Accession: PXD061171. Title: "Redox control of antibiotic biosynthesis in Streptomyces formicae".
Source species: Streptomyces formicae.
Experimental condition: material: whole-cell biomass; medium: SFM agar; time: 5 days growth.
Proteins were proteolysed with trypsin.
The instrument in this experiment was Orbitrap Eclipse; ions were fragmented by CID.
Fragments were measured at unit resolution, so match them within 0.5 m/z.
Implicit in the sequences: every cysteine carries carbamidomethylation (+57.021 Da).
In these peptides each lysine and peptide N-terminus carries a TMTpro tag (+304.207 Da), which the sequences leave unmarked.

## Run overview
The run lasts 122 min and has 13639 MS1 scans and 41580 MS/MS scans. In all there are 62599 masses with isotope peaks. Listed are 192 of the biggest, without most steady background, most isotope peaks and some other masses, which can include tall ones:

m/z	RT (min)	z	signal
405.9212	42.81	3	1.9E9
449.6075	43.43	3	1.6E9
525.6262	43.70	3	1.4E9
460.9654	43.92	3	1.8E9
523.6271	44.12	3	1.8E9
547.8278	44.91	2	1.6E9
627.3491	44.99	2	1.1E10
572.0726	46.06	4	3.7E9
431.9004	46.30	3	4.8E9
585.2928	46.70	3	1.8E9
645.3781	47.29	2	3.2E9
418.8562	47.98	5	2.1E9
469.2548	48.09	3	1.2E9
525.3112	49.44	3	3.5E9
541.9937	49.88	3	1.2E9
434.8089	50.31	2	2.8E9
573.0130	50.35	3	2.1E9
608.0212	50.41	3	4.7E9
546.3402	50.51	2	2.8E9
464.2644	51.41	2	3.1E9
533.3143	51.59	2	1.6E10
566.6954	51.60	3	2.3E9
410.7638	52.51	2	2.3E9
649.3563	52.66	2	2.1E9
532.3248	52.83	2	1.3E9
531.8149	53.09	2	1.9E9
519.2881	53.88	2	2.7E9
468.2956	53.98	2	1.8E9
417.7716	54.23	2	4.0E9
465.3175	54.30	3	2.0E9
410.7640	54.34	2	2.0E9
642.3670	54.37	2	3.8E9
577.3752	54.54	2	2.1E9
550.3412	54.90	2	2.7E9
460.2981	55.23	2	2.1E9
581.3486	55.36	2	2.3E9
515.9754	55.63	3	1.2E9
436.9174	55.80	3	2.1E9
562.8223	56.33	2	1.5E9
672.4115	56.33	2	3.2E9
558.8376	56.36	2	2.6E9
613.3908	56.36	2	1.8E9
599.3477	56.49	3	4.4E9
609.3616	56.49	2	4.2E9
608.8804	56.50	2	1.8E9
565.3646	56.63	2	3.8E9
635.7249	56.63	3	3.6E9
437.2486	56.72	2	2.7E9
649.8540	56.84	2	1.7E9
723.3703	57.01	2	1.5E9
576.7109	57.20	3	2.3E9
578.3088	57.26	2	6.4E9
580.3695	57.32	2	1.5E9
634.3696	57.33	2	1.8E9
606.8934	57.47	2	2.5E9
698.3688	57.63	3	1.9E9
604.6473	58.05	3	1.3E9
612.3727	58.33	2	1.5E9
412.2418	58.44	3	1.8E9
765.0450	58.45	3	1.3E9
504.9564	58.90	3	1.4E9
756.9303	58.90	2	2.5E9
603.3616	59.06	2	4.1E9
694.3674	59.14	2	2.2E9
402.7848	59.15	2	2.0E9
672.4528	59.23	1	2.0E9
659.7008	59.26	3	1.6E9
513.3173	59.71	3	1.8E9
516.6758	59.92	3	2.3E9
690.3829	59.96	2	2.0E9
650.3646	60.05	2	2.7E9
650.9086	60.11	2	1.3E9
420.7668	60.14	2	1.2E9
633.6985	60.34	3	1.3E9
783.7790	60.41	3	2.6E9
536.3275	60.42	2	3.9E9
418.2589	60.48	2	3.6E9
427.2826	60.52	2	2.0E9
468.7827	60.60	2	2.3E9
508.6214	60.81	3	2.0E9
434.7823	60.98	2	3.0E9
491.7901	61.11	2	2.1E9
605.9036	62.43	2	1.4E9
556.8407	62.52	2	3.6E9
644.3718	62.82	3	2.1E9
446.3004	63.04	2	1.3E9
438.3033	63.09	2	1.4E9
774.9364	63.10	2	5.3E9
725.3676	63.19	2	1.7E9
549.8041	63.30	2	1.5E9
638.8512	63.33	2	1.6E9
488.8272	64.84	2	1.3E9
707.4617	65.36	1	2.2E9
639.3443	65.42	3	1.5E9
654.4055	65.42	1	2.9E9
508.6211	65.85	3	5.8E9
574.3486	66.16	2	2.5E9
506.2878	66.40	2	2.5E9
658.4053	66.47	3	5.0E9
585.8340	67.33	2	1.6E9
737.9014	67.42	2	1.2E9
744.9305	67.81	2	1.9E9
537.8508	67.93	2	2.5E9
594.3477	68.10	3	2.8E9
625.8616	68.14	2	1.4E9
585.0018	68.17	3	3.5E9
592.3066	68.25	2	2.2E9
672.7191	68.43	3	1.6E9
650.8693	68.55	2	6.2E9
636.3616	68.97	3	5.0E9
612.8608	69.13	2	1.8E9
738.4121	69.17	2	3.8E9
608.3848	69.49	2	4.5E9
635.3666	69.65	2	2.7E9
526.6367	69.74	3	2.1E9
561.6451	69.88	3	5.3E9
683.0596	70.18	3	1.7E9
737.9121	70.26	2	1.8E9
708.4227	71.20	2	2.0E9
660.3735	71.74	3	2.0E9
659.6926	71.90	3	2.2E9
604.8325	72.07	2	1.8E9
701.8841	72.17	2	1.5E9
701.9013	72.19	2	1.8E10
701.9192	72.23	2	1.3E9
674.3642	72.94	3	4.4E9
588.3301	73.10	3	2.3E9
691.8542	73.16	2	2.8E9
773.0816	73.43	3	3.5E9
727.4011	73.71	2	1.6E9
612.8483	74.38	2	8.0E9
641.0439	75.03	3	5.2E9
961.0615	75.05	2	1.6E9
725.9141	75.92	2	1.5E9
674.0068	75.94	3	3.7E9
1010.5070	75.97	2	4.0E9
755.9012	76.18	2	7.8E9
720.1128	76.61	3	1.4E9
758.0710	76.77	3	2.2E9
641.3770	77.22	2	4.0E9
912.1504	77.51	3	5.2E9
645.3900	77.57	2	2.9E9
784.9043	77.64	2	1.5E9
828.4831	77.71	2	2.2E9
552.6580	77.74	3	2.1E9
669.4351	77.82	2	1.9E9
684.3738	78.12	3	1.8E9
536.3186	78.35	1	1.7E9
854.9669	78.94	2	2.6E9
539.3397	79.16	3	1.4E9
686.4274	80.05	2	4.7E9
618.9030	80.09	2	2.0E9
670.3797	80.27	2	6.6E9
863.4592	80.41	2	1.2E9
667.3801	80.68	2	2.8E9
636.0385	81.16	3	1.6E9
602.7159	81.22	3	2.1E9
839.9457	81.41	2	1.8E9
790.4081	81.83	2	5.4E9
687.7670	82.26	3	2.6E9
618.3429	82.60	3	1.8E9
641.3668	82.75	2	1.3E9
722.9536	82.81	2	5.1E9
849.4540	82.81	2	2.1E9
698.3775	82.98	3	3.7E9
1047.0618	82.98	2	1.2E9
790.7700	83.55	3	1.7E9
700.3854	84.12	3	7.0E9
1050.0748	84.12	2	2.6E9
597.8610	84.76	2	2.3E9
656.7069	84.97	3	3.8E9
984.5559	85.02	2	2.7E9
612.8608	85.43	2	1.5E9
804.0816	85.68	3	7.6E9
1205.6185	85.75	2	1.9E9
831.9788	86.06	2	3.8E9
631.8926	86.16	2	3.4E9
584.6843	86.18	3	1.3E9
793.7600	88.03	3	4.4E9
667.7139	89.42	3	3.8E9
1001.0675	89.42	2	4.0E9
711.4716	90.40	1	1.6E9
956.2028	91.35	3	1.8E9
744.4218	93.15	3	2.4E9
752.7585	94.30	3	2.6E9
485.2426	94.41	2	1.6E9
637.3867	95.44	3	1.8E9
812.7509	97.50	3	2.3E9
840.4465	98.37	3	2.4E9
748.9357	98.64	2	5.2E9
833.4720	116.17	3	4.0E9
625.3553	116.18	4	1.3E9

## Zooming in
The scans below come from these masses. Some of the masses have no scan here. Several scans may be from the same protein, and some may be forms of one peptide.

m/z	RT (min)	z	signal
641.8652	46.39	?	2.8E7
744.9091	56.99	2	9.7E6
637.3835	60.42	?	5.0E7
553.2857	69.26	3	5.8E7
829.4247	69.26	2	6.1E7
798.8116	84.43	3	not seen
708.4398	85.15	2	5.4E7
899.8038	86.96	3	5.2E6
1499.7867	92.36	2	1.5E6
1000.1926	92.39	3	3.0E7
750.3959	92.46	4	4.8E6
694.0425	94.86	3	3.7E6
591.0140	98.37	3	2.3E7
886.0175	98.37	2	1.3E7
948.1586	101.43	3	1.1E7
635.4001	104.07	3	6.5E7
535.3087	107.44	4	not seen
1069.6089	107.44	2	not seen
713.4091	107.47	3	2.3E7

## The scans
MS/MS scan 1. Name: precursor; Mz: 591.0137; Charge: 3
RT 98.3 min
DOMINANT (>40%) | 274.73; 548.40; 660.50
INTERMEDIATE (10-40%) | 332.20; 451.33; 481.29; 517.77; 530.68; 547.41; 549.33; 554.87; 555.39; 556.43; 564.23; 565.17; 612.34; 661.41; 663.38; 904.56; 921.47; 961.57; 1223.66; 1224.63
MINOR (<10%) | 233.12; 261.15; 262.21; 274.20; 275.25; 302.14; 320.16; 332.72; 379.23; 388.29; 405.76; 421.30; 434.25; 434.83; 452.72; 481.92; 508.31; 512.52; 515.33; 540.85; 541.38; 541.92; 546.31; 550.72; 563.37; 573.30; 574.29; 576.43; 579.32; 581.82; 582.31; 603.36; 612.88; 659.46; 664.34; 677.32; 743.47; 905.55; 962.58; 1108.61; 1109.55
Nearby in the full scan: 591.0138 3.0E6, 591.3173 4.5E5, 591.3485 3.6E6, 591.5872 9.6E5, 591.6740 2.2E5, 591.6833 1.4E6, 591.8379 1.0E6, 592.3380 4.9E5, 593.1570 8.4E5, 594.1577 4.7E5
What it could be:
* LELPFGFDPK - firm
Source protein: ATPase component NikO of energizing module of nickel ECF transporter (KY5_3362c, A0A291Q9A6)
Identified fragments: 274.73 [y2++], 332.20 [y3++], 405.76 [y4++], 451.33 [y1+], 452.72 [b5++], 481.29 [b6++], 547.41 [b2+], 548.40 [y2+], 549.33 [y2+ isotope], 554.87 [b7++], 612.34 [b8++], 660.50 [b3+], 661.41 [b3+ isotope], 663.38 [y3+], 664.34 [y3+ isotope], 677.32 [y9++], 904.56 [b5+], 905.55 [b5+ isotope], 961.57 [b6+], 962.58 [b6+ isotope], 1108.61 [b7+], 1109.55 [b7+ isotope], 1223.66 [b8+]

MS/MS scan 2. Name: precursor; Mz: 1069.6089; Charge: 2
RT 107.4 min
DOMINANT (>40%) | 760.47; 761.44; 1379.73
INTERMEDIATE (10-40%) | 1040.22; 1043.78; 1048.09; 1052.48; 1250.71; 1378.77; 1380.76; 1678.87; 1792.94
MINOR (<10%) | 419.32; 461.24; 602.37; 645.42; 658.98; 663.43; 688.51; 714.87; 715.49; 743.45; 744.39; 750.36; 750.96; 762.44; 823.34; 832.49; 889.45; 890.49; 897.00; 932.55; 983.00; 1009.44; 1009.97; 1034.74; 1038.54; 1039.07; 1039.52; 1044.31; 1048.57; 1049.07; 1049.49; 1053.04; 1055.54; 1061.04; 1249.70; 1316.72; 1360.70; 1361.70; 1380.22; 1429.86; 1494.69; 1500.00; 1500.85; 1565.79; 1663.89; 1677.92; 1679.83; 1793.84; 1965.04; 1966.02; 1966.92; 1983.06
What it could be:
* RLADELVTLLAYEATR - firm
Source protein: Uracil phosphoribosyltransferase (upp, A0ABY3WU00)
Identified fragments: 461.24 [b1+], 645.42 [b3+], 743.45 [b4-NH3+], 744.39 [b4-NH3+ isotope], 750.96 [b11++], 760.47 [b4+], 761.44 [b4+ isotope], 823.34 [y7+], 889.45 [b5+], 1249.70 [y11+], 1360.70 [y12-H2O+], 1361.70 [y12-NH3+], 1378.77 [y12+], 1500.00 [b11+], 1677.92 [y15+]

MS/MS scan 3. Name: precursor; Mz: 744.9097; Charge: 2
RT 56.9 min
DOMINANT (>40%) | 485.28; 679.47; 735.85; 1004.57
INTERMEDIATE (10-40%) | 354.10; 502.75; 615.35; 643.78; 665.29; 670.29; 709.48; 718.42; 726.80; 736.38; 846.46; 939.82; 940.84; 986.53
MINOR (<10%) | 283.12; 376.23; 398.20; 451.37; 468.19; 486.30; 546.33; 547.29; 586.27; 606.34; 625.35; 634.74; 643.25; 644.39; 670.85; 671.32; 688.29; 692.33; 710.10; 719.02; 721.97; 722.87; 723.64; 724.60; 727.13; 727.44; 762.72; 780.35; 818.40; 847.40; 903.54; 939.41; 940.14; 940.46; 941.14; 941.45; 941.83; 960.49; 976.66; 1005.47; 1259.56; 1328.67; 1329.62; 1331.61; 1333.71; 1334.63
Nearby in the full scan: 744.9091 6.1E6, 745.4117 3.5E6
What it could be:
* AVAYHGTPQGAL - firm
Source protein: Omega-amino acid--pyruvate aminotransferase (KY5_5809c, A0A291QH32)
Identified fragments: 376.23 [b1+], 468.19 [y5-NH3+], 485.28 [y5+], 486.30 [y5+ isotope], 502.75 [b7++], 546.33 [b3+], 586.27 [y6+], 615.35 [b9++], 625.35 [y7-H2O+], 643.78 [b10++], 679.47 [b11++], 709.48 [b4+], 735.85 [precursor-H2O++], 780.35 [y8+], 846.46 [b5+], 847.40 [b5+ isotope], 903.54 [b6+], 976.66 [a7+], 986.53 [b7-H2O+], 1004.57 [b7+], 1005.47 [b7+ isotope]

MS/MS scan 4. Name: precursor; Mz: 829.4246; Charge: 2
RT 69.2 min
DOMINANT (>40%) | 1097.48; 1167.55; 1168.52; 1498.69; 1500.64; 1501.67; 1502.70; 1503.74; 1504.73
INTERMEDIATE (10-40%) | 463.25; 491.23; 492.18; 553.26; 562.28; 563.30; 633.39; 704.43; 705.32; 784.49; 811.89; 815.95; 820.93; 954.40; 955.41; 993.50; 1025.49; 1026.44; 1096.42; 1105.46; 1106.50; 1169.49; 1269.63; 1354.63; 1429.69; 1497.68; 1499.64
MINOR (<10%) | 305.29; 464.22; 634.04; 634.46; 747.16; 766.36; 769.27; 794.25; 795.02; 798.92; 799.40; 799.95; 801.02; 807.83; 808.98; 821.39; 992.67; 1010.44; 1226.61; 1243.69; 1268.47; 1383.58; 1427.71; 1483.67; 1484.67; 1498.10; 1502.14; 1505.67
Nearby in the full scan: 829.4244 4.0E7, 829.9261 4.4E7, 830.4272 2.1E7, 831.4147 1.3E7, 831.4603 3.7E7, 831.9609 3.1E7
What it could be:
* WAAACQLYNTR - firm
Source protein: FAD-linked oxidoreductase family (KY5_3818, A0A291QBF2)
Identified fragments: 463.25 [a1+], 491.23 [b1+], 492.18 [b1+ isotope], 553.26 [y4+], 562.28 [b2+], 633.39 [b3+], 704.43 [b4+], 705.32 [b4+ isotope], 821.39 [precursor-NH3++], 954.40 [y7+], 992.67 [b6+], 1025.49 [y8+], 1096.42 [y9+], 1105.46 [b7+], 1167.55 [y10+], 1483.67 [b10+]

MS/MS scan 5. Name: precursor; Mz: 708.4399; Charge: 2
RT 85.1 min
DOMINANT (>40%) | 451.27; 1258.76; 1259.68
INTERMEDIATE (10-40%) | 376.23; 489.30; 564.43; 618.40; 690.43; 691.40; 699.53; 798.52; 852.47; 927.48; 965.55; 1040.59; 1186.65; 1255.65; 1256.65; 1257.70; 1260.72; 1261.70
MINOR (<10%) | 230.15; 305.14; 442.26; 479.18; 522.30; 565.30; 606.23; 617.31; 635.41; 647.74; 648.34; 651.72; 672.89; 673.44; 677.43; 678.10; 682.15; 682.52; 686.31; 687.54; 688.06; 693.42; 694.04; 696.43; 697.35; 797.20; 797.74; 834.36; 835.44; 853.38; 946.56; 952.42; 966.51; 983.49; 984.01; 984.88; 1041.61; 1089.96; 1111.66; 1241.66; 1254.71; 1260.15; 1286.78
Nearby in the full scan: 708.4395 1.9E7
What it could be:
* ALESFLK - good
Source protein: Sporulation-specific cell division protein SsgB (KY5_1324, A0A291Q408)
Identified fragments: 376.23 [b1+], 451.27 [y1+], 489.30 [b2+], 564.43 [y2+], 565.30 [y2+ isotope], 618.40 [b3+], 677.43 [a4+], 693.42 [y3-H2O+], 699.53 [precursor-H2O++], 798.52 [y4+], 834.36 [b5-H2O+], 852.47 [b5+], 853.38 [b5+ isotope], 927.48 [y5+], 965.55 [b6+], 966.51 [b6+ isotope], 1040.59 [y6+], 1041.61 [y6+ isotope]

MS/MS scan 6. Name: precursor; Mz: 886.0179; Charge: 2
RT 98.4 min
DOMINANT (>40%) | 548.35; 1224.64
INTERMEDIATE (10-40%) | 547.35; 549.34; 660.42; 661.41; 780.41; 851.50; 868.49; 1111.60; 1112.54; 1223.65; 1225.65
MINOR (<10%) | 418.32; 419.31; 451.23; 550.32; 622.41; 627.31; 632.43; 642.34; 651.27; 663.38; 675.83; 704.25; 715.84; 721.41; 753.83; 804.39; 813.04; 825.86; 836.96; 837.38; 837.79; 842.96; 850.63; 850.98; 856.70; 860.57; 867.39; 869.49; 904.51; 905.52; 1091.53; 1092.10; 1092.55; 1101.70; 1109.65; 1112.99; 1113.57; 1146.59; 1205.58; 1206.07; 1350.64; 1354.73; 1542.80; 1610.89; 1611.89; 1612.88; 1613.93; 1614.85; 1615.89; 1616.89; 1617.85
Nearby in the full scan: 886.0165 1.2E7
The same neutral mass as scan 1, at another charge and at about the same time. Recurring here: scan 1's b2+, b3+, b5+, b8+, y1+, y2+ and y3+.
What it could be:
* LELPFGFDPK - firm
Source protein: ATPase component NikO of energizing module of nickel ECF transporter (KY5_3362c, A0A291Q9A6)
Identified fragments: 418.32 [b1+], 451.23 [y1+], 547.35 [b2+], 548.35 [y2+], 549.34 [y2+ isotope], 632.43 [a3+], 642.34 [b3-H2O+], 660.42 [b3+], 661.41 [b3+ isotope], 663.38 [y3+], 867.39 [y5+], 904.51 [b5+], 1111.60 [y7+], 1205.58 [b8-H2O+], 1223.65 [b8+], 1224.64 [y8+], 1225.65 [y8+ isotope]

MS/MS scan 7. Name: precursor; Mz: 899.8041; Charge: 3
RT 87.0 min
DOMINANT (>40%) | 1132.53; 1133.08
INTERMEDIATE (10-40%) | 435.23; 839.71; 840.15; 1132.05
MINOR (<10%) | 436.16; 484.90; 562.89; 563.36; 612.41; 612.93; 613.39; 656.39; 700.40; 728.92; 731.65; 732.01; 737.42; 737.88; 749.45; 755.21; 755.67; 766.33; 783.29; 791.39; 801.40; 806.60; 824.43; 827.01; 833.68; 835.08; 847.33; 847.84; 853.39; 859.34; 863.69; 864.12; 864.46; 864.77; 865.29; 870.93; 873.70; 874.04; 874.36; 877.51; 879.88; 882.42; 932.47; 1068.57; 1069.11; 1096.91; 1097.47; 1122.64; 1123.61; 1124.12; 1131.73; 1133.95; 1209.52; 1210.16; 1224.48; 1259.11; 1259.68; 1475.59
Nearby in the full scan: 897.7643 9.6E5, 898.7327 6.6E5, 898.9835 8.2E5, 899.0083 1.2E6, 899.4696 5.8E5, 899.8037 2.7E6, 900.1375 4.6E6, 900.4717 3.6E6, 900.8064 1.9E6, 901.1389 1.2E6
What it could be:
* RAPILIGVVSYGDGCGSQGAPGVY - firm
Source protein: Secreted trypsin-like serine protease (KY5_4673c, A0A291QDB6)
Identified fragments: 435.23 [y4+], 436.16 [y4+ isotope], 484.90 [b6++], 562.89 [b8++], 563.36 [y6+], 737.42 [b11++], 1132.53 [b20++]

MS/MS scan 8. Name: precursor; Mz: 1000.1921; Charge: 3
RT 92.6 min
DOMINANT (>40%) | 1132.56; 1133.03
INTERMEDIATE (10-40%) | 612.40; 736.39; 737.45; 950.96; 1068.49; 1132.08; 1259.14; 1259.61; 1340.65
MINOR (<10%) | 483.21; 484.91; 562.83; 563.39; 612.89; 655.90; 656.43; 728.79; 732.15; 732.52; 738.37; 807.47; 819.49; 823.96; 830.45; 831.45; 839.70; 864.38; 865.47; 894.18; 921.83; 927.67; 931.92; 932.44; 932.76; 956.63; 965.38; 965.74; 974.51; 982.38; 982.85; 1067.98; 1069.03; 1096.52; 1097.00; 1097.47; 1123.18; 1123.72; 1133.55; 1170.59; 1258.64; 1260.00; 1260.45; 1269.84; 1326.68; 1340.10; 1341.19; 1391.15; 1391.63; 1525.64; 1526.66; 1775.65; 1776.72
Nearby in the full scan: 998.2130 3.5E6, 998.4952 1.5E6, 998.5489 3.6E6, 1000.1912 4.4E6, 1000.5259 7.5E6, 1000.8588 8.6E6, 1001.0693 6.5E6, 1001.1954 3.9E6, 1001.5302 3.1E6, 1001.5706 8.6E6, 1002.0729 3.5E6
Compared with scan 7, this peptide measures about 301.16 Da heavier. The peaks in common include scan 7's b6++, b8++ and b20++. Moved by the same mass: scan 7's y4+ to 736.39 (y7+ here), y6+ to 864.38 (y9+ here).
What it could be:
* RAPILIGVVSYGDGCGSQGAPGVYTSL - firm
Source protein: Secreted trypsin-like serine protease (KY5_4673c, A0A291QDB6)
Identified fragments: 483.21 [y4+], 484.91 [b6++], 562.83 [b8++], 612.89 [b9++], 655.90 [b10++], 736.39 [y7+], 807.47 [y8+], 864.38 [y9+], 865.47 [y9+ isotope], 931.92 [b15++], 974.51 [y10-H2O+], 1068.49 [b18++], 1132.56 [b20++], 1259.14 [b23++], 1340.65 [b24++], 1525.64 [y16+], 1775.65 [y18+]

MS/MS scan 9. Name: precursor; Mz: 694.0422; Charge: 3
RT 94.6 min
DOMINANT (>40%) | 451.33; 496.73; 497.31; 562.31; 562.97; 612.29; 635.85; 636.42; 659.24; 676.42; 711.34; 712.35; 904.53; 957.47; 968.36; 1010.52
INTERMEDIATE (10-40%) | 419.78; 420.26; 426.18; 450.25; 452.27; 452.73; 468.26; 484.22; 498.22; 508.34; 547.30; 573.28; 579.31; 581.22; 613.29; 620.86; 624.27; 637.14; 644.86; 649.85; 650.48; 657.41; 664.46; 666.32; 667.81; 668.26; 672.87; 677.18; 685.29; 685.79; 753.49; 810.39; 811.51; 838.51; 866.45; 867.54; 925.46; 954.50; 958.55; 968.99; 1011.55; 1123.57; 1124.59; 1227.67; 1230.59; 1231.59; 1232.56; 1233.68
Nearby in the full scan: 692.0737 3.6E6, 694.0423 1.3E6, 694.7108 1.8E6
What it could be:
* YLDGLSGLFVVN[Deamidated]AGHGR - firm
Source protein: Omega-amino acid--pyruvate aminotransferase (KY5_5809c, A0A291QH32)
Identified fragments: 426.18 [y4+], 468.26 [b1+], 497.31 [y5+], 498.22 [y5+ isotope], 562.31 [b8++], 581.22 [b2+], 612.29 [y6+], 613.29 [y6+ isotope], 635.85 [b9++], 664.46 [y13++], 676.42 [b10-H2O++], 685.29 [b10++], 711.34 [y7+], 753.49 [b4+], 810.39 [y8+], 866.45 [b5+], 925.46 [b15++ or a6+], 957.47 [y9+], 1010.52 [b7+], 1011.55 [b7+ isotope], 1123.57 [b8+]

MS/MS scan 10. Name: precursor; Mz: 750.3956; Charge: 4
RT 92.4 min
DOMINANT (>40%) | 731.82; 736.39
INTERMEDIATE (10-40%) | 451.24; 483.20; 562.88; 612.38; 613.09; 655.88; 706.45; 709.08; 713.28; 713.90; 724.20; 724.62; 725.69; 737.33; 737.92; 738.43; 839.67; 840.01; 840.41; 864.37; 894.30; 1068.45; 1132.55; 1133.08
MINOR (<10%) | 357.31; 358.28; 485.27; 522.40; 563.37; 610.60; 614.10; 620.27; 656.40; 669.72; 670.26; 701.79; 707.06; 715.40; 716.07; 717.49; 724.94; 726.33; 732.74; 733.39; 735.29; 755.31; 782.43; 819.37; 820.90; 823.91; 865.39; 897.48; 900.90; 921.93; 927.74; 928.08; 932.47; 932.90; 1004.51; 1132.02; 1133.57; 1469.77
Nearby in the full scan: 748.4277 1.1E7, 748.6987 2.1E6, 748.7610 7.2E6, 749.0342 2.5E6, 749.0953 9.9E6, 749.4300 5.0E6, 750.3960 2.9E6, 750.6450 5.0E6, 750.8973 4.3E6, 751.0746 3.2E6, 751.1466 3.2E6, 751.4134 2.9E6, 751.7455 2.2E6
Same neutral mass as scan 8, in a different charge state and at about the same time. Recurring here: that scan's b8++, b10++, b18++, b20++, y4+, y7+ and y9+.
What it could be:
* RAPILIGVVSYGDGCGSQGAPGVYTSL - good
Source protein: Secreted trypsin-like serine protease (KY5_4673c, A0A291QDB6)
Identified fragments: 483.20 [y4+], 562.88 [b8++], 612.38 [b3-NH3+ or b9++], 655.88 [b10++], 736.39 [y7+], 737.92 [b11++], 864.37 [y9+], 865.39 [y9+ isotope], 932.47 [b15++], 1068.45 [b18++], 1132.55 [b20++]

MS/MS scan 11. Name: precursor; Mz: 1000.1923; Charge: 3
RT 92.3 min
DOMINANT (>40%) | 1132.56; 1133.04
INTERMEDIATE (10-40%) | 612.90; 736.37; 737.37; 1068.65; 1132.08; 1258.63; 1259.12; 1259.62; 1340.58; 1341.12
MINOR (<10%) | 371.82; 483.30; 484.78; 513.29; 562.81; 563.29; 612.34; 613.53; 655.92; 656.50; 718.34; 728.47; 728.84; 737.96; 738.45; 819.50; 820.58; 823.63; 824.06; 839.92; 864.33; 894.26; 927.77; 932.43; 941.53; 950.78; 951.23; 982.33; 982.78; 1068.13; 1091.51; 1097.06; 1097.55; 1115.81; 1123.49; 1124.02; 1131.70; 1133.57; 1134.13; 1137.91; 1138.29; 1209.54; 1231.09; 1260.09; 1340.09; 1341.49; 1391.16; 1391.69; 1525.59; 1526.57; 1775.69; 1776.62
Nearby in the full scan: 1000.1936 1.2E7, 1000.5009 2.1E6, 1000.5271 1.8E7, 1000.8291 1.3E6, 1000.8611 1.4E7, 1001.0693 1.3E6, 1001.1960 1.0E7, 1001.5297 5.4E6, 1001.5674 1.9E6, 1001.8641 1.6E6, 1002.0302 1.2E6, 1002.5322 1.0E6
The same precursor as scan 8 and at about the same time. Shared peaks include scan 8's b20++, b23++, b24++, y4+, y7+, y9+, y16+ and y18+.
What it could be:
* RAPILIGVVSYGDGCGSQGAPGVYTSL - firm
Source protein: Secreted trypsin-like serine protease (KY5_4673c, A0A291QDB6)
Identified fragments: 371.82 [b4++], 483.30 [y4+], 612.90 [b9++], 655.92 [b10++], 718.34 [y7-H2O+], 736.37 [y7+], 864.33 [y9+], 950.78 [b6-H2O+], 1068.13 [b18++], 1132.56 [b20++], 1259.12 [b23++], 1340.58 [b24++], 1525.59 [y16+], 1775.69 [y18+]

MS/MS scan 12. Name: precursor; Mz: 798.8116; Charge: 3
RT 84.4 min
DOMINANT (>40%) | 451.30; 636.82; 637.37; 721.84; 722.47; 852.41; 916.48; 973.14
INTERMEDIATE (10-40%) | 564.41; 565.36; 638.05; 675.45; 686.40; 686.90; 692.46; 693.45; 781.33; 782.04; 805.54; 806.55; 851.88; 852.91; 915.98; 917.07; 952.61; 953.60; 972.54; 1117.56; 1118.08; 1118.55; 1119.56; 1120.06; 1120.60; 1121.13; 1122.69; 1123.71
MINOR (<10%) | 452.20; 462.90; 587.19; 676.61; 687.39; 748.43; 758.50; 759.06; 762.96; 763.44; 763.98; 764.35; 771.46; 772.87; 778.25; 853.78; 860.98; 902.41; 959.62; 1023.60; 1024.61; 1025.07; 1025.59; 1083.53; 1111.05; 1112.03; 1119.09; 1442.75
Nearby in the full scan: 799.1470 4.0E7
What it could be:
* GKEAYDVAFLQLK - firm
Source protein: Secreted trypsin-like serine protease (KY5_4673c, A0A291QDB6)
Identified fragments: 451.30 [y1+], 452.20 [y1+ isotope], 564.41 [y2+], 565.36 [y2+ isotope], 636.82 [b6++], 675.45 [y3-NH3+], 676.61 [y3-NH3+ isotope], 686.40 [b7++], 692.46 [y3+], 693.45 [y3+ isotope], 721.84 [b8++], 805.54 [y4+], 852.41 [b10++], 916.48 [b11++], 952.61 [y5+], 972.54 [b12++], 1023.60 [y6+], 1122.69 [y7+], 1442.75 [b8+]

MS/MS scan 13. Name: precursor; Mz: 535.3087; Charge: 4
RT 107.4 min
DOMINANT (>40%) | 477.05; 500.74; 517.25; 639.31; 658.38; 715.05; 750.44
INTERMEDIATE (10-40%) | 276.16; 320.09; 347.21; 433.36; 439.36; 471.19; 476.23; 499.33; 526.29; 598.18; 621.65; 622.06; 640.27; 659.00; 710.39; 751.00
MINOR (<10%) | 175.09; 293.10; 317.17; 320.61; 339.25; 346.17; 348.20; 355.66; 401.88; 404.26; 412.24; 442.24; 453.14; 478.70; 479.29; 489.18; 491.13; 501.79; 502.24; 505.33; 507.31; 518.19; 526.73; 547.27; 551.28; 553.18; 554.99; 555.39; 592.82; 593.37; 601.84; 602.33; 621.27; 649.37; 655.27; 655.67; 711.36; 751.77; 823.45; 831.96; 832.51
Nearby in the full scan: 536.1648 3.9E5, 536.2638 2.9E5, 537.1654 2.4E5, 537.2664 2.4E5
What it could be:
* RLADELVTLLAYEATR - firm
Source protein: Uracil phosphoribosyltransferase (upp, A0ABY3WU00)
Identified fragments: 175.09 [y1+], 276.16 [y2+], 320.09 [y5++], 347.21 [y3+], 412.24 [y7++], 433.36 [a1+], 476.23 [y4+], 601.84 [b8++], 621.27 [y5-H2O+], 639.31 [y5+], 640.27 [y5+ isotope], 658.38 [b9++], 710.39 [y6+], 711.36 [y6+ isotope], 715.05 [b10++], 750.44 [b11++], 823.45 [y7+], 831.96 [b12++]

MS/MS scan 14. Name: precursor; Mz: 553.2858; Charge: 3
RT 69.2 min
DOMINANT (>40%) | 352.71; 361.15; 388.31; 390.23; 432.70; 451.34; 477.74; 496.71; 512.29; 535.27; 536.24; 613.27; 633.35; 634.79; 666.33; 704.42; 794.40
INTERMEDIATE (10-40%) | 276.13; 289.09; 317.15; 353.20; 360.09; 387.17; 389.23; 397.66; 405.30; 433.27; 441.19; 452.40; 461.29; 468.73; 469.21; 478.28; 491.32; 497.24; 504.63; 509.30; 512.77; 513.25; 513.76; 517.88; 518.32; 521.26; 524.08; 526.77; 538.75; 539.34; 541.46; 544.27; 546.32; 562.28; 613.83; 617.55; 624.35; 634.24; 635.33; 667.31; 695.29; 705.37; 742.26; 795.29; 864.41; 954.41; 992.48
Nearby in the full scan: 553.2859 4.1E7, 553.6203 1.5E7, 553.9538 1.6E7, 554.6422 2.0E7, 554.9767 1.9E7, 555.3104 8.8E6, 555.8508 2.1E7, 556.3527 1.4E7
Same neutral mass as scan 4, in a different charge state and at about the same time. Recurring here: that scan's b1+, b2+, b3+, b4+, b6+ and y7+.
What it could be:
* WAAACQLYNTR - firm
Source protein: FAD-linked oxidoreductase family (KY5_3818, A0A291QBF2)
Identified fragments: 276.13 [y2+], 390.23 [y3+], 397.66 [y6++], 432.70 [b5++], 477.74 [y7++], 491.32 [b1+], 496.71 [b6++], 544.27 [b2-H2O+ or b7-H2O++], 562.28 [b2+], 633.35 [b3+], 634.24 [b3+ isotope], 634.79 [b8++], 666.33 [y5+], 667.31 [y5+ isotope], 704.42 [b4+], 705.37 [b4+ isotope], 742.26 [b10++], 794.40 [y6+], 795.29 [y6+ isotope], 864.41 [b5+], 954.41 [y7+], 992.48 [b6+]

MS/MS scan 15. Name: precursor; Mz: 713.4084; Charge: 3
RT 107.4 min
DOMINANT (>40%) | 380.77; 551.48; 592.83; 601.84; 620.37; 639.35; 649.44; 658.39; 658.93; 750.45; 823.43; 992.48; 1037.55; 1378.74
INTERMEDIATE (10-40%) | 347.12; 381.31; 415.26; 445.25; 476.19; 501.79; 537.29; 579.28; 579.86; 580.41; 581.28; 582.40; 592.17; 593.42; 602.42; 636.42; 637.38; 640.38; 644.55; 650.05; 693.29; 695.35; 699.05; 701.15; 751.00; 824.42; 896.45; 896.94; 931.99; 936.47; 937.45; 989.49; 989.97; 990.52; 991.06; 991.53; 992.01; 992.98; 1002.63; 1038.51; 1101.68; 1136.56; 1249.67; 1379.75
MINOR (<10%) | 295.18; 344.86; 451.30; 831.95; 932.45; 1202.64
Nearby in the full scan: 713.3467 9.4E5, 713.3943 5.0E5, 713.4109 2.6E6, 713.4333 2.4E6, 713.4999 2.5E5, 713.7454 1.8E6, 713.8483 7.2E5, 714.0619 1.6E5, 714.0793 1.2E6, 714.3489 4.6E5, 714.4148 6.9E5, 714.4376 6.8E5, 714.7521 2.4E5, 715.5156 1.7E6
Same neutral mass as scan 2, at another charge and at about the same time. The peaks in common include that scan's y7+, y11+ and y12+.
What it could be:
* RLADELVTLLAYEATR - firm
Source protein: Uracil phosphoribosyltransferase (upp, A0ABY3WU00)
Identified fragments: 347.12 [y3+], 380.77 [b4++], 445.25 [b5++], 476.19 [y4+], 501.79 [b6++], 551.48 [b7++], 592.83 [b8-H2O++], 601.84 [b8++], 639.35 [y5+], 640.38 [y5+ isotope], 649.44 [b9-H2O++], 658.39 [b9++], 693.29 [y6-NH3+], 750.45 [b11++], 823.43 [y7+], 824.42 [y7+ isotope], 831.95 [b12++], 896.45 [b13++], 931.99 [b14++], 936.47 [y8+], 937.45 [y8+ isotope], 1002.63 [b6+], 1037.55 [y9+], 1038.51 [y9+ isotope], 1101.68 [b7+], 1136.56 [y10+], 1202.64 [b8+], 1249.67 [y11+], 1378.74 [y12+], 1379.75 [y12+ isotope]

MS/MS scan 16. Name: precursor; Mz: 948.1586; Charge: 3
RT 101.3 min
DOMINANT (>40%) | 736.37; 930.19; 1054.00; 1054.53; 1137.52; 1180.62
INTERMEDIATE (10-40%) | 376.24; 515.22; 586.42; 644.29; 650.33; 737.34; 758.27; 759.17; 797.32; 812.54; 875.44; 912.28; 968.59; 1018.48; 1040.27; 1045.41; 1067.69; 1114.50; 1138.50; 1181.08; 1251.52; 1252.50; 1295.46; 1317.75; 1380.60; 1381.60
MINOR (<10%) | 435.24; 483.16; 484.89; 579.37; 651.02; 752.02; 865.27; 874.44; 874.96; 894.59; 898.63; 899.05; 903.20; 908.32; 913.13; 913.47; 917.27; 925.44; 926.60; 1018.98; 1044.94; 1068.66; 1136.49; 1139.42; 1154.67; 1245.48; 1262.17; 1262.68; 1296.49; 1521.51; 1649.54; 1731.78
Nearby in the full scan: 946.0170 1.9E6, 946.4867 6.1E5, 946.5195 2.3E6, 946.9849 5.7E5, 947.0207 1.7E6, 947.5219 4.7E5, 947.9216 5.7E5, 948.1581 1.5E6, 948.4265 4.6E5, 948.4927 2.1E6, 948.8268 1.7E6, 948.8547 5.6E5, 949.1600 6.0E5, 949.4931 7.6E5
Relative to scan 10, the neutral mass is about 156.10 Da lighter. Recurring here: scan 10's y4+ and y7+. Shifted by that mass, divided by the ion's charge: that scan's b8++ to 484.89 (b7++ here), b20++ to 1054.53 (b19++ here).
What it could be:
* APILIGVVSYGDGCGSQGAPGVYTSL - good
Source protein: Secreted trypsin-like serine protease (KY5_4673c, A0A291QDB6)
Identified fragments: 376.24 [b1+], 435.24 [b6++], 483.16 [y4+], 484.89 [b7++], 586.42 [b3+], 736.37 [y7+], 737.34 [y7+ isotope], 812.54 [b5+], 968.59 [b7+], 1018.48 [b18++], 1044.94 [b19-H2O++], 1054.53 [b19++], 1067.69 [b8+], 1068.66 [b8+ isotope], 1136.49 [y12+], 1154.67 [b9+], 1180.62 [b22++], 1262.17 [b23++], 1317.75 [b10+]

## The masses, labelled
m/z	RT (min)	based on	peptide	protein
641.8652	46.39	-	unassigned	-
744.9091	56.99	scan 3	AVAYHGTPQGAL	Omega-amino acid--pyruvate aminotransferase (A0A291QH32)
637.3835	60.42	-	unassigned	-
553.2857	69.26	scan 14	WAAACQLYNTR	FAD-linked oxidoreductase family (A0A291QBF2)
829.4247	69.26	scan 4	WAAACQLYNTR	FAD-linked oxidoreductase family (A0A291QBF2)
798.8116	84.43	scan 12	GKEAYDVAFLQLK	Secreted trypsin-like serine protease (A0A291QDB6)
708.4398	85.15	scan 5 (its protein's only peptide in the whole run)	ALESFLK	Sporulation-specific cell division protein SsgB (A0A291Q408) (rests on one peptide)
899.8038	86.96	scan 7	RAPILIGVVSYGDGCGSQGAPGVY	Secreted trypsin-like serine protease (A0A291QDB6)
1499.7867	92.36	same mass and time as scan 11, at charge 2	RAPILIGVVSYGDGCGSQGAPGVYTSL	Secreted trypsin-like serine protease (A0A291QDB6)
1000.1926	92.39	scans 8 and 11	RAPILIGVVSYGDGCGSQGAPGVYTSL	Secreted trypsin-like serine protease (A0A291QDB6)
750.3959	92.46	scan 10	RAPILIGVVSYGDGCGSQGAPGVYTSL	Secreted trypsin-like serine protease (A0A291QDB6)
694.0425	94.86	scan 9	YLDGLSGLFVVN[Deamidated]AGHGR	Omega-amino acid--pyruvate aminotransferase (A0A291QH32)
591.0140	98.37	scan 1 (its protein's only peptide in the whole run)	LELPFGFDPK	ATPase component NikO of energizing module of nickel ECF transporter (A0A291Q9A6) (rests on one peptide)
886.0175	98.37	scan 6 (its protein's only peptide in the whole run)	LELPFGFDPK	ATPase component NikO of energizing module of nickel ECF transporter (A0A291Q9A6) (rests on one peptide)
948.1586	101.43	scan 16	APILIGVVSYGDGCGSQGAPGVYTSL	Secreted trypsin-like serine protease (A0A291QDB6)
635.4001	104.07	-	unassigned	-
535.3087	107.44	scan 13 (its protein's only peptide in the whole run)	RLADELVTLLAYEATR	upp (rests on one peptide)
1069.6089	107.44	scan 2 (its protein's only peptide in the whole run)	RLADELVTLLAYEATR	upp (rests on one peptide)
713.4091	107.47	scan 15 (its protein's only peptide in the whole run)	RLADELVTLLAYEATR	upp (rests on one peptide)

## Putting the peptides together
- Scans 3 and 9: 2 peptides of Omega-amino acid--pyruvate aminotransferase (KY5_5809c, A0A291QH32). These scans cover residues 53-69 and 150-161 of its 459 residues.
- Scans 7, 8, 10, 11, 12 and 16: 4 peptides of Secreted trypsin-like serine protease (KY5_4673c, A0A291QDB6). These scans cover residues 133-145 and 242-268 of its 293 residues.